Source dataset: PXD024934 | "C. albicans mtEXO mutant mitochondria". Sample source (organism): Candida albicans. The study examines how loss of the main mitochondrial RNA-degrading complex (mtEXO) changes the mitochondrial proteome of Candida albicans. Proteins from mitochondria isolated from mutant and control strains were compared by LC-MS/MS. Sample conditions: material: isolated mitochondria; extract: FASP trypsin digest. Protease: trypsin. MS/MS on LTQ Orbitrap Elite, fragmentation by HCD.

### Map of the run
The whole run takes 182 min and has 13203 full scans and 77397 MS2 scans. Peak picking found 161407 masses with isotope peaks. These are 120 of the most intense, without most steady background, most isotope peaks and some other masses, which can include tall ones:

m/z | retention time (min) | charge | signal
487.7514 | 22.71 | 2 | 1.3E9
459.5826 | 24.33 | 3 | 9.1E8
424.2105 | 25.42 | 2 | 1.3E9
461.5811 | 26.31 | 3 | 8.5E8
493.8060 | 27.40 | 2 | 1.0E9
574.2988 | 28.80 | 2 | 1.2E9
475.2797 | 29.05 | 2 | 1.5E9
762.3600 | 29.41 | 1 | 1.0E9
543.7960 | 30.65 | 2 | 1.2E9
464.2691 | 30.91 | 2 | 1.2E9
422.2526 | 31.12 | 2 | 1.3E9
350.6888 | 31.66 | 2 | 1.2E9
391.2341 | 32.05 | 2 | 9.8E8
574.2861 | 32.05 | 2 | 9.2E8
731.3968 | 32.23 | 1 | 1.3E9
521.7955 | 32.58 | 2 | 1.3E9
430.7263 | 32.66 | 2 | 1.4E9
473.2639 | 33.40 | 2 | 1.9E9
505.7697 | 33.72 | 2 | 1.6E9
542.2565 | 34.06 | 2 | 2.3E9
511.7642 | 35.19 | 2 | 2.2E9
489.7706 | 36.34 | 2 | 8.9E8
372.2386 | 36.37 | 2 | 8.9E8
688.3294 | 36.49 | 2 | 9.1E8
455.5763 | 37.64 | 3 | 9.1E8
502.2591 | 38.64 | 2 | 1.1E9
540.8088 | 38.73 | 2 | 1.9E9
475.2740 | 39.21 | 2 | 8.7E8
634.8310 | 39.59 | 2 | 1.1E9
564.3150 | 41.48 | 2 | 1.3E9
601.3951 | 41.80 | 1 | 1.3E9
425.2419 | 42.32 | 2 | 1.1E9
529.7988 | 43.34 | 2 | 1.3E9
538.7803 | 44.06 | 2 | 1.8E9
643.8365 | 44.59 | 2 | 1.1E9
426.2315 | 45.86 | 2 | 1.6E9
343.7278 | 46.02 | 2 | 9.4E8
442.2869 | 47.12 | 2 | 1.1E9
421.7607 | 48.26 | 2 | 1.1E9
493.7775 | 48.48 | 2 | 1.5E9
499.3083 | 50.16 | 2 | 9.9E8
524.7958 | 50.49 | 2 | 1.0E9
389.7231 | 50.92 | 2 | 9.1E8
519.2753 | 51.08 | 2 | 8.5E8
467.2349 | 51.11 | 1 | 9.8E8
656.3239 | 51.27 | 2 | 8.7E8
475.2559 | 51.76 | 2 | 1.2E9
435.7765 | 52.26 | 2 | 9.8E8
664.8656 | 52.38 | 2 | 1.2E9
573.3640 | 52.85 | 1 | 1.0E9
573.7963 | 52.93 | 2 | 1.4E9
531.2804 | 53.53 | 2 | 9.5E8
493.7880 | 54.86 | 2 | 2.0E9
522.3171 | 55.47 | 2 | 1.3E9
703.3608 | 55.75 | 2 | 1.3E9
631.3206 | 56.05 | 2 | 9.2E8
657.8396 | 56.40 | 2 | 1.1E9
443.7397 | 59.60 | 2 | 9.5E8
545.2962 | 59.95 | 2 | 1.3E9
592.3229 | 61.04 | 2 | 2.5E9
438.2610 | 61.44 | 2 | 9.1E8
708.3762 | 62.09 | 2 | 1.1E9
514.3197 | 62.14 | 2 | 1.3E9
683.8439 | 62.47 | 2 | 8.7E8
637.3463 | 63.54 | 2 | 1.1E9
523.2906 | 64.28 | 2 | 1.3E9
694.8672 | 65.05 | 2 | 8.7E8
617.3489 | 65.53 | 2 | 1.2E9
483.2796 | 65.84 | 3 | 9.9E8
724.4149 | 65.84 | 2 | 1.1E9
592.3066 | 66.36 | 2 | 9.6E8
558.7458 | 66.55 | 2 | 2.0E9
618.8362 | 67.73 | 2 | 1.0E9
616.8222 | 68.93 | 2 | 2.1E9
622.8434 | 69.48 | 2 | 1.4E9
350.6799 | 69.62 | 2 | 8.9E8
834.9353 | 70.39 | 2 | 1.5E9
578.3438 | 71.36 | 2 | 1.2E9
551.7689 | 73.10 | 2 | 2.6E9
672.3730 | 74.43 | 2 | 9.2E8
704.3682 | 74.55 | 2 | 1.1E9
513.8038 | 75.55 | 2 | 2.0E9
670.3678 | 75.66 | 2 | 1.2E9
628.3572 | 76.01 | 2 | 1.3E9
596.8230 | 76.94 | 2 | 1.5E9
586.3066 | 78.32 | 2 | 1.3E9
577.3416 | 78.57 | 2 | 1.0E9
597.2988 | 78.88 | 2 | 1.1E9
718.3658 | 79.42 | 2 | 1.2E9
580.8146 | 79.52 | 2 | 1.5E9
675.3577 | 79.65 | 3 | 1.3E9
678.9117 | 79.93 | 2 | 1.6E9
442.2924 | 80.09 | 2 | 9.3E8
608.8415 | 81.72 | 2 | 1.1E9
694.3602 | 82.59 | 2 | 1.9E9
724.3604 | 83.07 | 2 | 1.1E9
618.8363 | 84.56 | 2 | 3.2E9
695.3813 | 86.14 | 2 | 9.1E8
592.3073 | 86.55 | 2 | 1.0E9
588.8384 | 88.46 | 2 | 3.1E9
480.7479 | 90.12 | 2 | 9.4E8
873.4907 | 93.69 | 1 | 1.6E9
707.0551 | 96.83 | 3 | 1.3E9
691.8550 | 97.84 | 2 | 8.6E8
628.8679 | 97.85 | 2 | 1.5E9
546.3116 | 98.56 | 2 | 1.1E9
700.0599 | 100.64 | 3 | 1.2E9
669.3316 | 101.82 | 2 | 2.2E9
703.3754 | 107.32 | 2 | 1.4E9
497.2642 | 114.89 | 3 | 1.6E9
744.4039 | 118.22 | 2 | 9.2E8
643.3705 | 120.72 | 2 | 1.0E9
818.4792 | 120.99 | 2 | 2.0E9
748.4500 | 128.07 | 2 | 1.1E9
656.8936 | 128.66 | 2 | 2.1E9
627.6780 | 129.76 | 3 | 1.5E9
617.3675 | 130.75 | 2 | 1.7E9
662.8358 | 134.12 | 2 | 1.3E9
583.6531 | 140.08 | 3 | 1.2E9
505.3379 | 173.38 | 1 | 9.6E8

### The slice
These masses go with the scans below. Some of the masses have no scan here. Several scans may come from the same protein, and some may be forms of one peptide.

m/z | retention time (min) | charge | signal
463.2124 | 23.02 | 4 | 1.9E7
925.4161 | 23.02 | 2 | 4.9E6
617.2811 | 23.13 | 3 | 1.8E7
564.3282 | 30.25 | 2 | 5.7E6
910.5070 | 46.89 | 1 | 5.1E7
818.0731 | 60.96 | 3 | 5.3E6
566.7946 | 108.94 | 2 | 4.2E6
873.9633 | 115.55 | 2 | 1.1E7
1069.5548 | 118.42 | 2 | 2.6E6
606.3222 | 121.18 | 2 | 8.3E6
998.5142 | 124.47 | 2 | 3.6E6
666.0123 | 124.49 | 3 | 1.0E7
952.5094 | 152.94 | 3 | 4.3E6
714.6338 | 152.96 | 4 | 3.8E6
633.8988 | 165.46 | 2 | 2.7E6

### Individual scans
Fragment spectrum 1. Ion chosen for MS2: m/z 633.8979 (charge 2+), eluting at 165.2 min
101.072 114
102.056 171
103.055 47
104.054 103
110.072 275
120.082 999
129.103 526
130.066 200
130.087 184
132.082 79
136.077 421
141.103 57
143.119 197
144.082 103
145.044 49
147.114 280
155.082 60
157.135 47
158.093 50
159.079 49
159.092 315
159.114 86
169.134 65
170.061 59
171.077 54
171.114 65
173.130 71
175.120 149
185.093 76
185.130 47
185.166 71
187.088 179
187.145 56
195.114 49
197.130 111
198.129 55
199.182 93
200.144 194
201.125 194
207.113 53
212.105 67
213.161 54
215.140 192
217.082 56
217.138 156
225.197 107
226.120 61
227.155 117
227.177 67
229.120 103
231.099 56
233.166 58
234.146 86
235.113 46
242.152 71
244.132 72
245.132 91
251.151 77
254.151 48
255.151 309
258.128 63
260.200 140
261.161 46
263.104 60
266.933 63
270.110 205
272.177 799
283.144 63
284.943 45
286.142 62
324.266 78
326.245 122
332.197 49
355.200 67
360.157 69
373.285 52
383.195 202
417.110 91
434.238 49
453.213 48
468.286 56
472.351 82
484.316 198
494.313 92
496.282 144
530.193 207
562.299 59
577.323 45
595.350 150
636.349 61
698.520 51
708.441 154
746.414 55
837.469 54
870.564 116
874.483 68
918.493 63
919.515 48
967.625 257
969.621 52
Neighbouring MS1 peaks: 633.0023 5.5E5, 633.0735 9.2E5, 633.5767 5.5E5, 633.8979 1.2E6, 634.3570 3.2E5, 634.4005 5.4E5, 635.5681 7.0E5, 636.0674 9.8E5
What each peak is: {"147.114": "y(1)", "260.200": "y(2)", "373.285": "y(3)", "472.351": "y(4)", "698.520": "y(6)", "870.564": "y(8)", "967.625": "y(9)", "484.316": "y(9)(2+)", "129.103": "y(1)-H2O", "130.087": "y(1)-NH3", "272.177": "a(2)", "270.110": "internal-PGD", "286.142": "internal-GDL", "326.245": "internal-LIV", "383.195": "internal-IPGD", "496.282": "internal-PGDLI", "595.350": "internal-PGDLIV", "159.092": "W immonium"}
Interpretation: WIPGDLIVLLK 98%
Protein: DnaJ-related protein SCJ1 (CAALFM_C601460CA, A0A1D8PPM1)

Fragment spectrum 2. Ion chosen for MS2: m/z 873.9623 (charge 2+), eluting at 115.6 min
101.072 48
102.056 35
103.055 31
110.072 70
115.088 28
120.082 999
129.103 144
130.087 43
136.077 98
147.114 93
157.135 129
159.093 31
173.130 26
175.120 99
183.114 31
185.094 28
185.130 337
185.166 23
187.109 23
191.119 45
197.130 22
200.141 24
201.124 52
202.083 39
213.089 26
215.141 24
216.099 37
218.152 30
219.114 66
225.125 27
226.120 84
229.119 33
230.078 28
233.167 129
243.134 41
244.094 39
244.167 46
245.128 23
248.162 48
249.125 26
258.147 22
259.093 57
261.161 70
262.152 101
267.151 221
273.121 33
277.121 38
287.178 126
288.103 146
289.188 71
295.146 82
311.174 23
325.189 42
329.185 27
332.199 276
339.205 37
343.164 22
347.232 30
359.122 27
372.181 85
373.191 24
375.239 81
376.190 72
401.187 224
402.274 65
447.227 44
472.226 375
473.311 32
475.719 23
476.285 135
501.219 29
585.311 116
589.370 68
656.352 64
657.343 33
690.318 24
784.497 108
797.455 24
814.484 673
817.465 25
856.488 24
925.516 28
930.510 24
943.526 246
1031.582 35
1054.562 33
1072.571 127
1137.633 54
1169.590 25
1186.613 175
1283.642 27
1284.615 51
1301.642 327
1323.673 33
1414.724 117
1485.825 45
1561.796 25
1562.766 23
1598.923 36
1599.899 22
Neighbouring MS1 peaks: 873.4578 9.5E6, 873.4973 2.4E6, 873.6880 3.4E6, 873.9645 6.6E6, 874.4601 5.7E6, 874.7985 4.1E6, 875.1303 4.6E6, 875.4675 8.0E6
What each peak is: {"175.120": "y(1)", "262.152": "y(2)", "375.239": "y(3)", "476.285": "y(4)", "589.370": "y(5)", "814.484": "y(7)", "943.526": "y(8)", "1072.571": "y(9)", "1186.613": "y(10)", "1301.642": "y(11)", "1414.724": "y(12)", "1561.796": "y(13)", "185.130": "b(2)", "332.199": "b(3)", "245.128": "y(2)-NH3", "797.455": "y(7)-NH3", "925.516": "y(8)-H2O", "1054.562": "y(9)-H2O", "1169.590": "y(10)-NH3", "1283.642": "y(11)-H2O", "1284.615": "y(11)-NH3", "157.135": "a(2)", "173.130": "internal-LS-CO", "183.114": "internal-LS-H2O", "191.119": "internal-AF-CO", "197.130": "internal-LT-H2O", "201.124": "internal-LS", "202.083": "internal-DN-CO", "215.141": "internal-LT", "216.099": "internal-NE-CO", "219.114": "internal-AF", "226.120": "internal-PQ", "229.119": "internal-LD", "230.078": "internal-DN", "233.167": "internal-FL-CO", "244.094": "internal-NE", "259.093": "internal-EE", "261.161": "internal-FL", "339.205": "internal-PQL", "343.164": "internal-LDN", "359.122": "internal-DNE", "376.190": "internal-FLD", "447.227": "internal-AFLD", "101.072": "Q immonium", "102.056": "E immonium", "120.082": "F immonium"}
Interpretation: IAFLDNEEPQLTLSR picked at isotope +1 99%
Protein: DnaJ-related protein SCJ1 (CAALFM_C601460CA, A0A1D8PPM1)

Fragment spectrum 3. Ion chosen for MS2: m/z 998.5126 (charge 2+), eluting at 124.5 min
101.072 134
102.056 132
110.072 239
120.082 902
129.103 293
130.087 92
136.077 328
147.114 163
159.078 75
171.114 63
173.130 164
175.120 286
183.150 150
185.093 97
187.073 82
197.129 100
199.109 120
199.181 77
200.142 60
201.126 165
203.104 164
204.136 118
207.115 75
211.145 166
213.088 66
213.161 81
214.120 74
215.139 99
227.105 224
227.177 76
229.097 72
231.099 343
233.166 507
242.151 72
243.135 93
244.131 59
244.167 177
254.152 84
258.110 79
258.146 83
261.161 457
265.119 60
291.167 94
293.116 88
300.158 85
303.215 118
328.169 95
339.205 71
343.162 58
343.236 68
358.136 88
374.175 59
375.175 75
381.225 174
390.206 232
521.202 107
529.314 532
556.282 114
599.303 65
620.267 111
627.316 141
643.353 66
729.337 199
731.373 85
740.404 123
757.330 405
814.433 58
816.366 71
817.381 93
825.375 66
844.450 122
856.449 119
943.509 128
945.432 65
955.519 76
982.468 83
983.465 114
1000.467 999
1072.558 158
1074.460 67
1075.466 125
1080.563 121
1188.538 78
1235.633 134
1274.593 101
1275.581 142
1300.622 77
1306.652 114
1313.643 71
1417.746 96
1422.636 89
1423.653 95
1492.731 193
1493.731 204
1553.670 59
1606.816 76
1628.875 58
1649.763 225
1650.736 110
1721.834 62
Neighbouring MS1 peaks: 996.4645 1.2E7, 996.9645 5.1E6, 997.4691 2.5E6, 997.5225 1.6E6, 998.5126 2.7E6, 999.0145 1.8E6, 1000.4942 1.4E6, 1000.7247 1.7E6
What each peak is: {"175.120": "y(1)", "303.215": "y(2)", "529.314": "y(4)", "731.373": "y(6)", "844.450": "y(7)", "943.509": "y(8)", "1072.558": "y(9)", "1235.633": "y(10)", "1306.652": "y(11)", "1492.731": "y(13)", "261.161": "b(2)", "390.206": "b(3)", "627.316": "y(5)-NH3", "233.166": "a(2)", "258.110": "internal-GEA", "300.158": "internal-EIG", "102.056": "E immonium", "120.082": "F immonium", "136.077": "Y immonium", "1493.731": "y(13) M+1"}
Interpretation: FLEIGEAYEVLSDPEKR picked at isotope +1 99%
Protein: DnaJ-related protein SCJ1 (CAALFM_C601460CA, A0A1D8PPM1)

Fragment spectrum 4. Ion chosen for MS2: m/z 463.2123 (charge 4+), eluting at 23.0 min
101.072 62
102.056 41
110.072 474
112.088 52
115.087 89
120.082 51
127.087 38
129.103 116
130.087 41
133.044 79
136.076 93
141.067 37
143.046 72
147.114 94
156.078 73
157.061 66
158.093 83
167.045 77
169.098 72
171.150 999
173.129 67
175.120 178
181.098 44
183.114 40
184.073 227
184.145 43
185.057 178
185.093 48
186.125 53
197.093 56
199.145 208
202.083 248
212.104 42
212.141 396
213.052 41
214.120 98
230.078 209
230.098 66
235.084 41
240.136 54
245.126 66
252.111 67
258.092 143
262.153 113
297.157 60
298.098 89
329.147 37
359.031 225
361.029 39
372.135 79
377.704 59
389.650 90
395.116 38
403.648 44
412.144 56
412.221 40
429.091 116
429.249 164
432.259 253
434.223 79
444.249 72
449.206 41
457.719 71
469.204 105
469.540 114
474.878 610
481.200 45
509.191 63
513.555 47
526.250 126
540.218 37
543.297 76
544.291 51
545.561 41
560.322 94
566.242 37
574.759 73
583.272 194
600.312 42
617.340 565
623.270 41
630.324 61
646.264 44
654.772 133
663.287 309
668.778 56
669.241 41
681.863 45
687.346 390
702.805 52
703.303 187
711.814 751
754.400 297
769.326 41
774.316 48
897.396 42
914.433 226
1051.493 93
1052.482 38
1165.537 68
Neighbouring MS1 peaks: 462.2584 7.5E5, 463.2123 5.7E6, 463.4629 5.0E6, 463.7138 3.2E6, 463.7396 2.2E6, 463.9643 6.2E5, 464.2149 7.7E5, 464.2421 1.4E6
What each peak is: {"175.120": "y(1)", "262.153": "y(2)", "432.259": "y(4)", "560.322": "y(5)", "617.340": "y(6)", "754.400": "y(7)", "377.704": "y(7)(2+)", "914.433": "y(8)", "457.719": "y(8)(2+)", "1051.493": "y(9)", "526.250": "y(9)(2+)", "1165.537": "y(10)", "583.272": "y(10)(2+)", "663.287": "y(11)(2+)", "711.814": "y(12)(2+)", "474.878": "y(12)(3+)", "769.326": "y(13)(2+)", "199.145": "b(2)", "158.093": "y(1)-NH3", "245.126": "y(2)-NH3", "543.297": "y(5)-NH3", "600.312": "y(6)-NH3", "449.206": "y(8)-NH3(2+)", "574.759": "y(10)-NH3(2+)", "654.772": "y(11)-NH3(2+)", "702.805": "y(12)-H2O(2+)", "703.303": "y(12)-NH3(2+)", "171.150": "a(2)", "186.125": "internal-VN-CO", "202.083": "internal-ND-CO", "214.120": "internal-VN", "230.078": "internal-ND", "230.098": "internal-PC[Carbamidomethyl]-CO", "252.111": "internal-NH", "258.092": "internal-PC[Carbamidomethyl]", "298.098": "internal-HC[Carbamidomethyl]", "329.147": "internal-VND", "372.135": "internal-PC[Carbamidomethyl]N", "412.144": "internal-C[Carbamidomethyl]NH", "101.072": "Q immonium", "110.072": "H immonium", "112.088": "R-NH3 immonium", "133.044": "C(cam) immonium"}
Interpretation: VVNDPC[Carbamidomethyl]NHC[Carbamidomethyl]HGQGISR 99%
Protein: DnaJ-related protein SCJ1 (CAALFM_C601460CA, A0A1D8PPM1)

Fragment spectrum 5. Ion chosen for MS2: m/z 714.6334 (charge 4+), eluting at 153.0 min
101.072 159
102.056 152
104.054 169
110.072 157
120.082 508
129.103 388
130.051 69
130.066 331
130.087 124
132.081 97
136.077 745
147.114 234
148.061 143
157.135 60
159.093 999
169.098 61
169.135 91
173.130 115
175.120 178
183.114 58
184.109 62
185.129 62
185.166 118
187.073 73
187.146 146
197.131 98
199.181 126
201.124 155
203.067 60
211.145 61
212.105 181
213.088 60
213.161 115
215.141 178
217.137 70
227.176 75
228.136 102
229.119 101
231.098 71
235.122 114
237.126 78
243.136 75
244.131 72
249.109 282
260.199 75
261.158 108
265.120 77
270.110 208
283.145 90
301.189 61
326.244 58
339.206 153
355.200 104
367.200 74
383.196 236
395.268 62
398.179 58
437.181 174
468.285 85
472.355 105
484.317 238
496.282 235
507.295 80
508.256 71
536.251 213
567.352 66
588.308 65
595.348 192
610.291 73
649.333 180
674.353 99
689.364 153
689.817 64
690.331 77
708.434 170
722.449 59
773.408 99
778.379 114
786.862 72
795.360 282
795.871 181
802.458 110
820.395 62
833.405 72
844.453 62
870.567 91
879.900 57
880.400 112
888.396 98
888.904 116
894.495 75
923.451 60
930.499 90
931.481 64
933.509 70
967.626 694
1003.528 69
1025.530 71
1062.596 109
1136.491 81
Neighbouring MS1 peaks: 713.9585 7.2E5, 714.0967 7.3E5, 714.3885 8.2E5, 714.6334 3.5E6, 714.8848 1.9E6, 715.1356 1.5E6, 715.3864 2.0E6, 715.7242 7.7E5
Compared with scan 1, this peptide measures about 1588.72 Da heavier. Shared peaks include scan 1's y(1), y(2), y(4), y(8), y(9) and y(9)(2+).
What each peak is: {"147.114": "y(1)", "260.199": "y(2)", "187.146": "y(3)(2+)", "472.355": "y(4)", "870.567": "y(8)", "967.626": "y(9)", "484.317": "y(9)(2+)", "203.067": "b(2)", "437.181": "b(4)", "536.251": "b(5)", "649.333": "b(6)", "778.379": "b(7)", "1136.491": "b(11)", "689.817": "b(13)(2+)", "795.360": "b(15)(2+)", "129.103": "y(1)-H2O", "130.087": "y(1)-NH3", "786.862": "b(15)-NH3(2+)", "879.900": "b(16)-NH3(2+)", "508.256": "a(5)", "270.110": "internal-PGD", "326.244": "internal-LIV", "383.196": "internal-IPGD", "496.282": "internal-PGDLI", "595.348": "internal-PGDLIV", "102.056": "E immonium", "110.072": "H immonium", "159.093": "W immonium", "880.400": "b(16)-NH3(2+) M+1"}
Interpretation: DSPHVLEGEGDKNPNWIPGDLIVLLK 99%
Protein: DnaJ-related protein SCJ1 (CAALFM_C601460CA, A0A1D8PPM1)

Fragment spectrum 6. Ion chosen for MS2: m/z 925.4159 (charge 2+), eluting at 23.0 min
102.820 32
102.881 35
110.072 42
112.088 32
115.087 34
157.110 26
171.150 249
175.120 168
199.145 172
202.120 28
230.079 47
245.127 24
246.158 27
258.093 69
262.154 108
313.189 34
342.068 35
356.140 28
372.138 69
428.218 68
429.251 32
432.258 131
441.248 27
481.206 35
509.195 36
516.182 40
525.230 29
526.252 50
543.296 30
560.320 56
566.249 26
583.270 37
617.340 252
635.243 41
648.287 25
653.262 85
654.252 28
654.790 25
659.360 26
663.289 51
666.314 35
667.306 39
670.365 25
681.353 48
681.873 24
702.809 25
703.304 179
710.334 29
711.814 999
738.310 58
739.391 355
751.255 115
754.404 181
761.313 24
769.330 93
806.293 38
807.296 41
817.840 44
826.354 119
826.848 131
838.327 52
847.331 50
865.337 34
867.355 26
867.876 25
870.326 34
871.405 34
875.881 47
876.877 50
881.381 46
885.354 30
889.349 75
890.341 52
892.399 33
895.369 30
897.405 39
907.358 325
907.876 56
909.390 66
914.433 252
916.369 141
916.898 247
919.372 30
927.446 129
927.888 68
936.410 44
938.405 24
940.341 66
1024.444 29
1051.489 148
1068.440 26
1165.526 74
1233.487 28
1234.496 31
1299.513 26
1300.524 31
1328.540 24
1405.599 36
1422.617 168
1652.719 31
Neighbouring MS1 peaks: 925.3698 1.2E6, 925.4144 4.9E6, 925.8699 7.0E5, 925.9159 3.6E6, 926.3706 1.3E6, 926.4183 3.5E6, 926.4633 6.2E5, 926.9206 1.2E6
The same neutral mass as scan 4, at another charge and at about the same time. Recurring here: scan 4's y(8), y(9), y(9)(2+), y(10), y(10)(2+), y(11)(2+), y(12)(2+) and y(13)(2+).
What each peak is: {"175.120": "y(1)", "262.154": "y(2)", "432.258": "y(4)", "560.320": "y(5)", "617.340": "y(6)", "754.404": "y(7)", "914.433": "y(8)", "1051.489": "y(9)", "526.252": "y(9)(2+)", "1165.526": "y(10)", "583.270": "y(10)(2+)", "663.289": "y(11)(2+)", "1422.617": "y(12)", "711.814": "y(12)(2+)", "769.330": "y(13)(2+)", "826.354": "y(14)(2+)", "875.881": "y(15)(2+)", "199.145": "b(2)", "313.189": "b(3)", "428.218": "b(4)", "936.410": "b(8)", "1233.487": "b(10)", "738.310": "b(13)(2+)", "157.110": "y(1)-H2O", "245.127": "y(2)-NH3", "543.296": "y(5)-NH3", "897.405": "y(8)-NH3", "1405.599": "y(12)-NH3", "702.809": "y(12)-H2O(2+)", "703.304": "y(12)-NH3(2+)", "817.840": "y(14)-NH3(2+)", "867.355": "y(15)-NH3(2+)", "919.372": "b(8)-NH3", "171.150": "a(2)", "916.898": "prec-NH3(2+)", "230.079": "internal-ND", "258.093": "internal-PC[Carbamidomethyl]", "372.138": "internal-PC[Carbamidomethyl]N", "509.195": "internal-PC[Carbamidomethyl]NH", "806.293": "internal-PC[Carbamidomethyl]NHC[Carbamidomethyl]H", "110.072": "H immonium", "112.088": "R-NH3 immonium", "826.848": "y(14)(2+) M+1", "1234.496": "b(10) M+1"}
Interpretation: VVNDPC[Carbamidomethyl]NHC[Carbamidomethyl]HGQGISR 99%
Protein: DnaJ-related protein SCJ1 (CAALFM_C601460CA, A0A1D8PPM1)

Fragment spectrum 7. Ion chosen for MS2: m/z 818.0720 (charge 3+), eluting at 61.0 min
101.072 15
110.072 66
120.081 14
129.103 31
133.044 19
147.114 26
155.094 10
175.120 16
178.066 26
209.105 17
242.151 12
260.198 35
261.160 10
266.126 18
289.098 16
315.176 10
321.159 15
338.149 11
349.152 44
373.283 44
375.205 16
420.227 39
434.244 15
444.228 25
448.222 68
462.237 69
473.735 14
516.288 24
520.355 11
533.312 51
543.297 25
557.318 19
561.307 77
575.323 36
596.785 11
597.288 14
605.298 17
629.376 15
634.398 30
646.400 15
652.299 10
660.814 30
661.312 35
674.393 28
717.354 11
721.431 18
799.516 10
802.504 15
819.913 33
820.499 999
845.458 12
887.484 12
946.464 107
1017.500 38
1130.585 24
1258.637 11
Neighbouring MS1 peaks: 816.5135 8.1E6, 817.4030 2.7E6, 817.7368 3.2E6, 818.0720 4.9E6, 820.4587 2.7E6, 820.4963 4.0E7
What each peak is: {"175.120": "y(1)", "946.464": "y(8)", "473.735": "y(8)(2+)", "1017.500": "y(9)", "1130.585": "y(10)", "1258.637": "y(11)", "289.098": "b(2)", "596.785": "b(11)(2+)", "660.814": "b(12)(2+)", "717.354": "b(13)(2+)", "652.299": "b(12)-NH3(2+)", "133.044": "a(1)", "101.072": "Q immonium", "110.072": "H immonium", "597.288": "b(11)(2+) M+1", "661.312": "b(12)(2+) M+1"}
Interpretation: C[Carbamidomethyl]QGTGHITVTHQLAPGMVQQMR picked at isotope +2 90%
Protein: DnaJ-related protein SCJ1 (CAALFM_C601460CA, A0A1D8PPM1)

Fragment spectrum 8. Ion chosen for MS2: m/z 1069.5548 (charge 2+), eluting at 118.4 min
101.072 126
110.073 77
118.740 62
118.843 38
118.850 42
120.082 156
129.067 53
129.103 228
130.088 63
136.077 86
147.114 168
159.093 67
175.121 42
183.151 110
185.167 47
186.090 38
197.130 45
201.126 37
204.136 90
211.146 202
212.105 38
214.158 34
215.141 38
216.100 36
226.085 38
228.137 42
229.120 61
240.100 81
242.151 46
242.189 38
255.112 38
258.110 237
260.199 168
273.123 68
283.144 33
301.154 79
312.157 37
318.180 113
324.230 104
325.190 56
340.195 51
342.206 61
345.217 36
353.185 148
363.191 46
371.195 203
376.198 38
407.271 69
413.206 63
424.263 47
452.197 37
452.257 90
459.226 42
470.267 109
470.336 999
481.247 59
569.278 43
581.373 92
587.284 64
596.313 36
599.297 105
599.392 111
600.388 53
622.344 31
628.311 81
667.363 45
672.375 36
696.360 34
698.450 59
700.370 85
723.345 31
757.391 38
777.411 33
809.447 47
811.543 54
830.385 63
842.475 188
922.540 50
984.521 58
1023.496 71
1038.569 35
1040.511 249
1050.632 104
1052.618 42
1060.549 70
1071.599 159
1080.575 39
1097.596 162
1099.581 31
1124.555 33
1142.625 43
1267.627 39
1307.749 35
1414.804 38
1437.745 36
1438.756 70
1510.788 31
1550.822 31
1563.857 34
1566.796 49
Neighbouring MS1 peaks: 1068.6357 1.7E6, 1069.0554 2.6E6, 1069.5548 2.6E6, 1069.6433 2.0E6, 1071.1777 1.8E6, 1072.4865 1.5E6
What each peak is: {"147.114": "y(1)", "204.136": "y(2)", "318.180": "y(3)", "481.247": "y(4)", "628.311": "y(5)", "830.385": "y(7)", "1040.511": "y(9)", "1267.627": "y(11)", "1437.745": "y(13)", "1550.822": "y(14)", "301.154": "b(3)", "459.226": "b(5)", "587.284": "b(6)", "700.370": "b(7)", "757.391": "b(8)", "984.521": "b(10)", "1097.596": "b(11)", "1307.749": "b(13)", "129.103": "y(1)-H2O", "130.088": "y(1)-NH3", "1023.496": "y(9)-NH3", "283.144": "b(3)-H2O", "569.278": "b(6)-H2O", "1080.575": "b(11)-NH3", "672.375": "a(7)", "1060.549": "prec-NH3(2+)", "324.230": "internal-IPL", "325.190": "internal-NIP", "413.206": "internal-PLSD", "723.345": "internal-PLSDFY", "101.072": "Q immonium", "120.082": "F immonium", "136.077": "Y immonium", "1438.756": "y(13) M+1"}
Interpretation: KGDSAQLGLNIPLSDFYNGK picked at isotope +1 99%
Protein: DnaJ-related protein SCJ1 (CAALFM_C601460CA, A0A1D8PPM1)

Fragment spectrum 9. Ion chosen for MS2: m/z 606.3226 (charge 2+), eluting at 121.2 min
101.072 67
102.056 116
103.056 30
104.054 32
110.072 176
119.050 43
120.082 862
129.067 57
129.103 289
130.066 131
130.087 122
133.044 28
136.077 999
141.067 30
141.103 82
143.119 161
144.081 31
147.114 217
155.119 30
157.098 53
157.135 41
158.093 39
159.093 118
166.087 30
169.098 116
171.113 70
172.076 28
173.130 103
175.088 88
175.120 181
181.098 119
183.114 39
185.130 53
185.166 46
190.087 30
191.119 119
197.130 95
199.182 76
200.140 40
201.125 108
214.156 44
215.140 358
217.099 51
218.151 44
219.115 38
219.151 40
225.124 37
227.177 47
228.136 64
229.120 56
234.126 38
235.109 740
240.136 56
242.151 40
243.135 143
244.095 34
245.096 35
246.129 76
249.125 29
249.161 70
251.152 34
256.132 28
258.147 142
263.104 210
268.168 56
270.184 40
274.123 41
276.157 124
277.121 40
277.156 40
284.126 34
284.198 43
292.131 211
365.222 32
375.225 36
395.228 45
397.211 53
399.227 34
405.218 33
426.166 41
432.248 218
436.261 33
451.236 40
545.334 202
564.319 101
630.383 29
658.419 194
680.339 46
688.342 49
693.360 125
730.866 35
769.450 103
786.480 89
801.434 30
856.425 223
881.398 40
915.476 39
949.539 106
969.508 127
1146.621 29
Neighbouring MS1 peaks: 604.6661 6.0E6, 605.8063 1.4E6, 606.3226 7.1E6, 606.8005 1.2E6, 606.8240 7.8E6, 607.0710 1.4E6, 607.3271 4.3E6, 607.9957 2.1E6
What each peak is: {"147.114": "y(1)", "276.157": "y(2)", "375.225": "y(3)", "432.248": "y(4)", "545.334": "y(5)", "658.419": "y(6)", "786.480": "y(7)", "949.539": "y(8)", "263.104": "b(2)", "426.166": "b(3)", "129.103": "y(1)-H2O", "130.087": "y(1)-NH3", "258.147": "y(2)-H2O", "769.450": "y(7)-NH3", "245.096": "b(2)-H2O", "235.109": "a(2)", "143.119": "internal-LG-CO", "157.098": "internal-GV", "171.113": "internal-LG", "199.182": "internal-IL-CO", "201.125": "internal-VE-CO", "214.156": "internal-QI-CO", "227.177": "internal-IL", "229.120": "internal-VE", "242.151": "internal-QI", "270.184": "internal-LGV", "284.198": "internal-ILG", "292.131": "internal-YQ", "399.227": "internal-LGVE", "405.218": "internal-YQI", "101.072": "Q immonium", "102.056": "E immonium", "120.082": "F immonium", "136.077": "Y immonium"}
Interpretation: DFYQILGVEK 99%
Protein: DnaJ-related protein SCJ1 (CAALFM_C601460CA, A0A1D8PPM1)

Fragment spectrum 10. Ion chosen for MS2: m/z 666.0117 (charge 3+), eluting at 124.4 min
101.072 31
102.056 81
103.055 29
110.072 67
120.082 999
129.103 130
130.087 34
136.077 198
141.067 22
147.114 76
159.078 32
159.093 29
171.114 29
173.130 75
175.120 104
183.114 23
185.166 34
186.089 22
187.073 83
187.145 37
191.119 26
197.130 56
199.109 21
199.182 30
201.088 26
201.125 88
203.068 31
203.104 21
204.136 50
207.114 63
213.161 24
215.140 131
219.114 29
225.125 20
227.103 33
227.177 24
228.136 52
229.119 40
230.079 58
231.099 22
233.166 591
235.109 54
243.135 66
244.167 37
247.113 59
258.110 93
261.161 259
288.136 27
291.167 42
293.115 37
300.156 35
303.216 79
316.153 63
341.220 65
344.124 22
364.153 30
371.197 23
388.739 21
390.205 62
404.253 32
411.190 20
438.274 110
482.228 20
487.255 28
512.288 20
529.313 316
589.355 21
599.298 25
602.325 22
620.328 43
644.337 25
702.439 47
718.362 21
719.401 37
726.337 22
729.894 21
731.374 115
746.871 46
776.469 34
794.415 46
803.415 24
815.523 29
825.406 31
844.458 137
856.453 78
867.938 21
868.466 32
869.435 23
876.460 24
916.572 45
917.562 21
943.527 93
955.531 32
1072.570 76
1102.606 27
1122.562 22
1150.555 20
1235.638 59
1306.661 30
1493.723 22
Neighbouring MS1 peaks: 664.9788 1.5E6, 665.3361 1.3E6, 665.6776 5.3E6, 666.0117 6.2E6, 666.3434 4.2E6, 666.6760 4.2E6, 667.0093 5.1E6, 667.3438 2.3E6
What each peak is: {"175.120": "y(1)", "303.216": "y(2)", "529.313": "y(4)", "644.337": "y(5)", "731.374": "y(6)", "844.458": "y(7)", "943.527": "y(8)", "1072.570": "y(9)", "1235.638": "y(10)", "1306.661": "y(11)", "718.362": "y(12)(2+)", "746.871": "y(13)(2+)", "803.415": "y(14)(2+)", "867.938": "y(15)(2+)", "261.161": "b(2)", "390.205": "b(3)", "512.288": "y(4)-NH3", "794.415": "y(14)-H2O(2+)", "233.166": "a(2)", "159.078": "internal-GE-CO", "171.114": "internal-IG", "173.130": "internal-LS-CO", "183.114": "internal-LS-H2O", "185.166": "internal-VL-CO", "187.073": "internal-GE", "199.109": "internal-PE-CO", "201.088": "internal-EA", "201.125": "internal-LS", "203.068": "internal-SD", "207.114": "internal-AY-CO", "213.161": "internal-VL", "215.140": "internal-LE-CO", "225.125": "internal-LE-H2O", "227.103": "internal-PE", "229.119": "internal-EV", "235.109": "internal-AY", "243.135": "internal-LE", "258.110": "internal-GEA", "293.115": "internal-YE", "300.156": "internal-EIG", "316.153": "internal-LSD", "364.153": "internal-EAY", "371.197": "internal-IGEA", "102.056": "E immonium", "120.082": "F immonium", "136.077": "Y immonium"}
Interpretation: FLEIGEAYEVLSDPEKR picked at isotope +1 99%
Protein: DnaJ-related protein SCJ1 (CAALFM_C601460CA, A0A1D8PPM1)

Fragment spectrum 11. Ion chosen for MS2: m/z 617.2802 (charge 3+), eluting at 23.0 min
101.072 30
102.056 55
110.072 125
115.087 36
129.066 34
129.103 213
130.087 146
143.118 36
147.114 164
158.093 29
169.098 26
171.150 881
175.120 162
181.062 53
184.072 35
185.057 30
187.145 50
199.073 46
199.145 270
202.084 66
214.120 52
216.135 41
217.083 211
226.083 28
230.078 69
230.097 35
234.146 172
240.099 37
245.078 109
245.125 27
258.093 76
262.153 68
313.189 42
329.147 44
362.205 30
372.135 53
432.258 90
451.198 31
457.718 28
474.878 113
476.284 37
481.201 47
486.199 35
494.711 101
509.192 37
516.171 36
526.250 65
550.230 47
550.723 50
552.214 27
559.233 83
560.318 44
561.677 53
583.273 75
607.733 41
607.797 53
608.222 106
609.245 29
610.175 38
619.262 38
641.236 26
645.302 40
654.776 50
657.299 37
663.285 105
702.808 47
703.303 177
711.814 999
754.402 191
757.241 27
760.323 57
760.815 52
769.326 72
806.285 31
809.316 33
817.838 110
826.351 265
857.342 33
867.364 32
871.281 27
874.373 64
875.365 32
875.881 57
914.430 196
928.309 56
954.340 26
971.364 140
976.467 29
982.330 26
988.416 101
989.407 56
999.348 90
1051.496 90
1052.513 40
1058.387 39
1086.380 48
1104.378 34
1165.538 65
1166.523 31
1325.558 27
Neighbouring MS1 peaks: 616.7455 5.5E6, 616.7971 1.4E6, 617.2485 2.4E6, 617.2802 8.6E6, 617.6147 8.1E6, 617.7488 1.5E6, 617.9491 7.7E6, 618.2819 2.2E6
Same neutral mass as scan 4, at another charge and at about the same time. Recurring here: that scan's y(8)(2+), y(9), y(9)(2+), y(10), y(10)(2+), y(11)(2+), y(12)(2+) and y(13)(2+).
What each peak is: {"175.120": "y(1)", "262.153": "y(2)", "432.258": "y(4)", "560.318": "y(5)", "754.402": "y(7)", "914.430": "y(8)", "457.718": "y(8)(2+)", "1051.496": "y(9)", "526.250": "y(9)(2+)", "1165.538": "y(10)", "583.273": "y(10)(2+)", "1325.558": "y(11)", "663.285": "y(11)(2+)", "711.814": "y(12)(2+)", "769.326": "y(13)(2+)", "826.351": "y(14)(2+)", "875.881": "y(15)(2+)", "199.145": "b(2)", "313.189": "b(3)", "158.093": "y(1)-NH3", "245.125": "y(2)-NH3", "654.776": "y(11)-NH3(2+)", "702.808": "y(12)-H2O(2+)", "703.303": "y(12)-NH3(2+)", "760.323": "y(13)-H2O(2+)", "760.815": "y(13)-NH3(2+)", "817.838": "y(14)-NH3(2+)", "867.364": "y(15)-NH3(2+)", "171.150": "a(2)", "202.084": "internal-ND-CO", "214.120": "internal-VN", "230.078": "internal-ND", "230.097": "internal-PC[Carbamidomethyl]-CO", "258.093": "internal-PC[Carbamidomethyl]", "329.147": "internal-VND", "372.135": "internal-PC[Carbamidomethyl]N", "509.192": "internal-PC[Carbamidomethyl]NH", "806.285": "internal-PC[Carbamidomethyl]NHC[Carbamidomethyl]H", "101.072": "Q immonium", "110.072": "H immonium"}
Interpretation: VVNDPC[Carbamidomethyl]NHC[Carbamidomethyl]HGQGISR 99%
Protein: DnaJ-related protein SCJ1 (CAALFM_C601460CA, A0A1D8PPM1)

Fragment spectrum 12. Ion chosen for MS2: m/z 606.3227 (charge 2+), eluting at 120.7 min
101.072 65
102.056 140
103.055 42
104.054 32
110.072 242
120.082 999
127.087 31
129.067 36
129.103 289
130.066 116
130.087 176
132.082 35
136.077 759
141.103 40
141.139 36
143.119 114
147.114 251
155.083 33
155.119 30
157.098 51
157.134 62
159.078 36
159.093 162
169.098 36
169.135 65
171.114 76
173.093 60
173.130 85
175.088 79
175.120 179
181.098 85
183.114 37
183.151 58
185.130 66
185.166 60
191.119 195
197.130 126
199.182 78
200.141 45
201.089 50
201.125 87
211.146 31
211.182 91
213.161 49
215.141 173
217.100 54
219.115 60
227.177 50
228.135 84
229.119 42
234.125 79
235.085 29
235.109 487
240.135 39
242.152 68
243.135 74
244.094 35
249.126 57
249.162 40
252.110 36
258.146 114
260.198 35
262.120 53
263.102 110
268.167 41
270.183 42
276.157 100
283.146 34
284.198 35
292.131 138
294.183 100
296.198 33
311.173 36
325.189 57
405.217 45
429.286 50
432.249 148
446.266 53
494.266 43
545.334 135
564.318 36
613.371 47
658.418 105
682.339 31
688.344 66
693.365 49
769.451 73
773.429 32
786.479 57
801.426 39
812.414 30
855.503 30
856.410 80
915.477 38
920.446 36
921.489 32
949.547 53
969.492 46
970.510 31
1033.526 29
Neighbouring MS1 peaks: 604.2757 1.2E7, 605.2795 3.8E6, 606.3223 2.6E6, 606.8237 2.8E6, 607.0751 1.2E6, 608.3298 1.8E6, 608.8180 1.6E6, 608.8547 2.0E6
The same precursor as scan 9. The peaks in common include scan 9's b(2), y(1), y(2), y(4), y(5), y(6), y(7) and y(8).
What each peak is: {"147.114": "y(1)", "276.157": "y(2)", "432.249": "y(4)", "545.334": "y(5)", "658.418": "y(6)", "786.479": "y(7)", "949.547": "y(8)", "263.102": "b(2)", "129.103": "y(1)-H2O", "130.087": "y(1)-NH3", "258.146": "y(2)-H2O", "769.451": "y(7)-NH3", "235.109": "a(2)", "270.183": "internal-LGV", "284.198": "internal-ILG", "405.217": "internal-YQI", "101.072": "Q immonium", "102.056": "E immonium", "120.082": "F immonium", "136.077": "Y immonium"}
Interpretation: DFYQILGVEK 99%
Protein: DnaJ-related protein SCJ1 (CAALFM_C601460CA, A0A1D8PPM1)

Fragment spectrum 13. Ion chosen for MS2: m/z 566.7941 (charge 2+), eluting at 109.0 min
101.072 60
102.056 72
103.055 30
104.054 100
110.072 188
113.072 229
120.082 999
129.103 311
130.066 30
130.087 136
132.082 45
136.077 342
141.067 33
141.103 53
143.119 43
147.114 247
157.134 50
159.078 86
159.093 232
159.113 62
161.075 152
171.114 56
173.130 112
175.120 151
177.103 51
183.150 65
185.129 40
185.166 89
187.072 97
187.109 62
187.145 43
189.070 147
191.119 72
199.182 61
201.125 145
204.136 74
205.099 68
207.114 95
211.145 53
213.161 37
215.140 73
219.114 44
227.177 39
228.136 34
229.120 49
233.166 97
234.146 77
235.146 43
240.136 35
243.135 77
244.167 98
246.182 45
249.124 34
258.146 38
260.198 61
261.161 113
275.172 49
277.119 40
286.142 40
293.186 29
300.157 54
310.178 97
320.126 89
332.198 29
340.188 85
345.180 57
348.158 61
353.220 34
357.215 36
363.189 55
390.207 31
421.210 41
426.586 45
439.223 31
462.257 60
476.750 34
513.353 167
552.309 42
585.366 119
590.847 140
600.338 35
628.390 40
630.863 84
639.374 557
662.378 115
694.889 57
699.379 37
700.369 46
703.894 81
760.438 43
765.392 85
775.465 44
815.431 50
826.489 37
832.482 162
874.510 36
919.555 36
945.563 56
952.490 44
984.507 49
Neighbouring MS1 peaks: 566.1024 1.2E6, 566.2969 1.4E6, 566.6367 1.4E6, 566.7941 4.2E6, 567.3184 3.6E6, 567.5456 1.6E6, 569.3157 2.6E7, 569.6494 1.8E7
What each peak is: {"147.114": "y(1)", "310.178": "y(2)", "439.223": "y(3)", "552.309": "y(4)", "699.379": "y(5)", "984.507": "y(8)", "205.099": "b(2)", "320.126": "b(3)", "129.103": "y(1)-H2O", "130.087": "y(1)-NH3", "421.210": "y(3)-H2O", "177.103": "a(2)", "286.142": "internal-GDL", "390.207": "internal-FIE", "102.056": "E immonium", "120.082": "F immonium", "136.077": "Y immonium"}
Interpretation: FGDLFIEYK picked at isotope +1 98%
Protein: DnaJ-related protein SCJ1 (CAALFM_C601460CA, A0A1D8PPM1)

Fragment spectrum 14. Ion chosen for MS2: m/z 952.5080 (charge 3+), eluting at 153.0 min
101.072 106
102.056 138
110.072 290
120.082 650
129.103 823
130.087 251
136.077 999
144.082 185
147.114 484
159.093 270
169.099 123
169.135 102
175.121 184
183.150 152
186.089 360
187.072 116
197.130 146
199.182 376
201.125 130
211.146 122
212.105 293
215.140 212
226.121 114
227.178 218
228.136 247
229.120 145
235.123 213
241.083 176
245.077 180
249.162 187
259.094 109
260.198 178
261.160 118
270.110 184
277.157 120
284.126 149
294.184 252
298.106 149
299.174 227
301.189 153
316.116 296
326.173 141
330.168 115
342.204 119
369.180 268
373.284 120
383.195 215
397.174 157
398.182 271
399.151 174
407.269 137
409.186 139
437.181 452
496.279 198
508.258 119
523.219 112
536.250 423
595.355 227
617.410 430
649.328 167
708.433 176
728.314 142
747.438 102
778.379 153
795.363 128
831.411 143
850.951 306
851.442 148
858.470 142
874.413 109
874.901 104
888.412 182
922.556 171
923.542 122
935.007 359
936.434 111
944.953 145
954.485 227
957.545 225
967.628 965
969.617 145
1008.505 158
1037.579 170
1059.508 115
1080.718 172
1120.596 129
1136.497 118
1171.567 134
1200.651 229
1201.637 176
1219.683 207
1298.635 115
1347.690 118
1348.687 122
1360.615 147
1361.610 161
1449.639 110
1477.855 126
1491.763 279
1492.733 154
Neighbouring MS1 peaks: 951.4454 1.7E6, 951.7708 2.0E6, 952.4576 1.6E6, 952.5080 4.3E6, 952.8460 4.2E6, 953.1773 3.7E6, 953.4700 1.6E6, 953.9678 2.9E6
The same neutral mass as scan 5, at another charge and at about the same time. The peaks in common include that scan's b(5), b(6), b(7), b(11), b(15)(2+), y(1), y(2) and y(9).
What each peak is: {"147.114": "y(1)", "260.198": "y(2)", "373.284": "y(3)", "967.628": "y(9)", "1080.718": "y(10)", "437.181": "b(4)", "536.250": "b(5)", "649.328": "b(6)", "778.379": "b(7)", "1136.497": "b(11)", "795.363": "b(15)(2+)", "888.412": "b(16)(2+)", "944.953": "b(17)(2+)", "129.103": "y(1)-H2O", "130.087": "y(1)-NH3", "1360.615": "b(13)-H2O", "1361.610": "b(13)-NH3", "936.434": "b(17)-NH3(2+)", "409.186": "a(4)", "508.258": "a(5)", "270.110": "internal-PGD", "298.106": "internal-EGE-H2O", "316.116": "internal-EGE", "342.204": "internal-VLE", "383.195": "internal-IPGD", "398.182": "internal-PNW", "496.279": "internal-PGDLI", "102.056": "E immonium", "110.072": "H immonium", "159.093": "W immonium"}
Interpretation: DSPHVLEGEGDKNPNWIPGDLIVLLK 99%
Protein: DnaJ-related protein SCJ1 (CAALFM_C601460CA, A0A1D8PPM1)

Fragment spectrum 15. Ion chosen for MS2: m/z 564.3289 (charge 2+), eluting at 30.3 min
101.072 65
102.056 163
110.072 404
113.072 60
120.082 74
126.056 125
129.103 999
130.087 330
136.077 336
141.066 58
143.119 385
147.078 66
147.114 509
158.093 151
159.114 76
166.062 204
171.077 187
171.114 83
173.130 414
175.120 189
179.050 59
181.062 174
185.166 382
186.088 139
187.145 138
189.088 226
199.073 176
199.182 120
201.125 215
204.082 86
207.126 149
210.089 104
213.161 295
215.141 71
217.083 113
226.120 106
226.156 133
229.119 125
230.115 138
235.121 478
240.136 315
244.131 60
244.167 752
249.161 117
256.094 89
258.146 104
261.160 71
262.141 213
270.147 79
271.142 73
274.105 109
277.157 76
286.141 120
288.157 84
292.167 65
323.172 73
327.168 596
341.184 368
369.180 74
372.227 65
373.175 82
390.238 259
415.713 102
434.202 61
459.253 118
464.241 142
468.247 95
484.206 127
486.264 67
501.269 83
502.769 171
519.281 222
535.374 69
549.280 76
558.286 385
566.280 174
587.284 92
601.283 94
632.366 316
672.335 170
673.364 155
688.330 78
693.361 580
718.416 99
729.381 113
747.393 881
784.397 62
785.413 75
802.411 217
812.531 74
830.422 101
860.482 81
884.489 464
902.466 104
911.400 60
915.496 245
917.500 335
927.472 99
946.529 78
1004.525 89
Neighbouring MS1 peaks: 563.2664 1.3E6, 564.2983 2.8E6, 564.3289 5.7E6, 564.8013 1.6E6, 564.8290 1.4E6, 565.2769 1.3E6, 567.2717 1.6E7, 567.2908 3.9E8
What each peak is: {"147.114": "y(1)", "244.167": "y(2)", "673.364": "y(6)", "802.411": "y(7)", "915.496": "y(8)", "213.161": "b(2)", "884.489": "b(8)", "129.103": "y(1)-H2O", "130.087": "y(1)-NH3", "226.156": "y(2)-H2O", "341.184": "y(3)-H2O", "784.397": "y(7)-H2O", "185.166": "a(2)", "102.056": "E immonium"}
Interpretation: VLIETGRDPK 99%
Protein: Palmitoyltransferase AKR1 (AKR1, Q5AL27)

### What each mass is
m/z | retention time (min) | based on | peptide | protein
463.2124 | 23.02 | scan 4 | VVNDPC[Carbamidomethyl]NHC[Carbamidomethyl]HGQGISR | DnaJ-related protein SCJ1 (A0A1D8PPM1)
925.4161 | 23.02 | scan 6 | VVNDPC[Carbamidomethyl]NHC[Carbamidomethyl]HGQGISR | DnaJ-related protein SCJ1 (A0A1D8PPM1)
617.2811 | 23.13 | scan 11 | VVNDPC[Carbamidomethyl]NHC[Carbamidomethyl]HGQGISR | DnaJ-related protein SCJ1 (A0A1D8PPM1)
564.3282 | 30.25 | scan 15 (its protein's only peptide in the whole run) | VLIETGRDPK | AKR1 (rests on one peptide)
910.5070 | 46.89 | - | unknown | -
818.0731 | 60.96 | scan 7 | C[Carbamidomethyl]QGTGHITVTHQLAPGMVQQMR picked at isotope +2 | DnaJ-related protein SCJ1 (A0A1D8PPM1)
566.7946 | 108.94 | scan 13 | FGDLFIEYK picked at isotope +1 | DnaJ-related protein SCJ1 (A0A1D8PPM1)
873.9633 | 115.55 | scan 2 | IAFLDNEEPQLTLSR picked at isotope +1 | DnaJ-related protein SCJ1 (A0A1D8PPM1)
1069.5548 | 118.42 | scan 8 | KGDSAQLGLNIPLSDFYNGK picked at isotope +1 | DnaJ-related protein SCJ1 (A0A1D8PPM1)
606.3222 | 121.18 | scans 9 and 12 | DFYQILGVEK | DnaJ-related protein SCJ1 (A0A1D8PPM1)
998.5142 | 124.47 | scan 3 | FLEIGEAYEVLSDPEKR picked at isotope +1 | DnaJ-related protein SCJ1 (A0A1D8PPM1)
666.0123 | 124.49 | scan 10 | FLEIGEAYEVLSDPEKR picked at isotope +1 | DnaJ-related protein SCJ1 (A0A1D8PPM1)
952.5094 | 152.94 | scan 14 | DSPHVLEGEGDKNPNWIPGDLIVLLK | DnaJ-related protein SCJ1 (A0A1D8PPM1)
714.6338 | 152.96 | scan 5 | DSPHVLEGEGDKNPNWIPGDLIVLLK | DnaJ-related protein SCJ1 (A0A1D8PPM1)
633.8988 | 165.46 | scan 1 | WIPGDLIVLLK | DnaJ-related protein SCJ1 (A0A1D8PPM1)

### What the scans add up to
- Scans 1, 2, 3, 4, 5, 6, 7, 8, 9, 10, 11, 12, 13 and 14: 9 peptides of DnaJ-related protein SCJ1 (CAALFM_C601460CA, A0A1D8PPM1). These scans cover residues 23-32, 65-81, 132-151, 182-203, 215-230, 246-271, 307-321 and 352-360 of its 384 residues.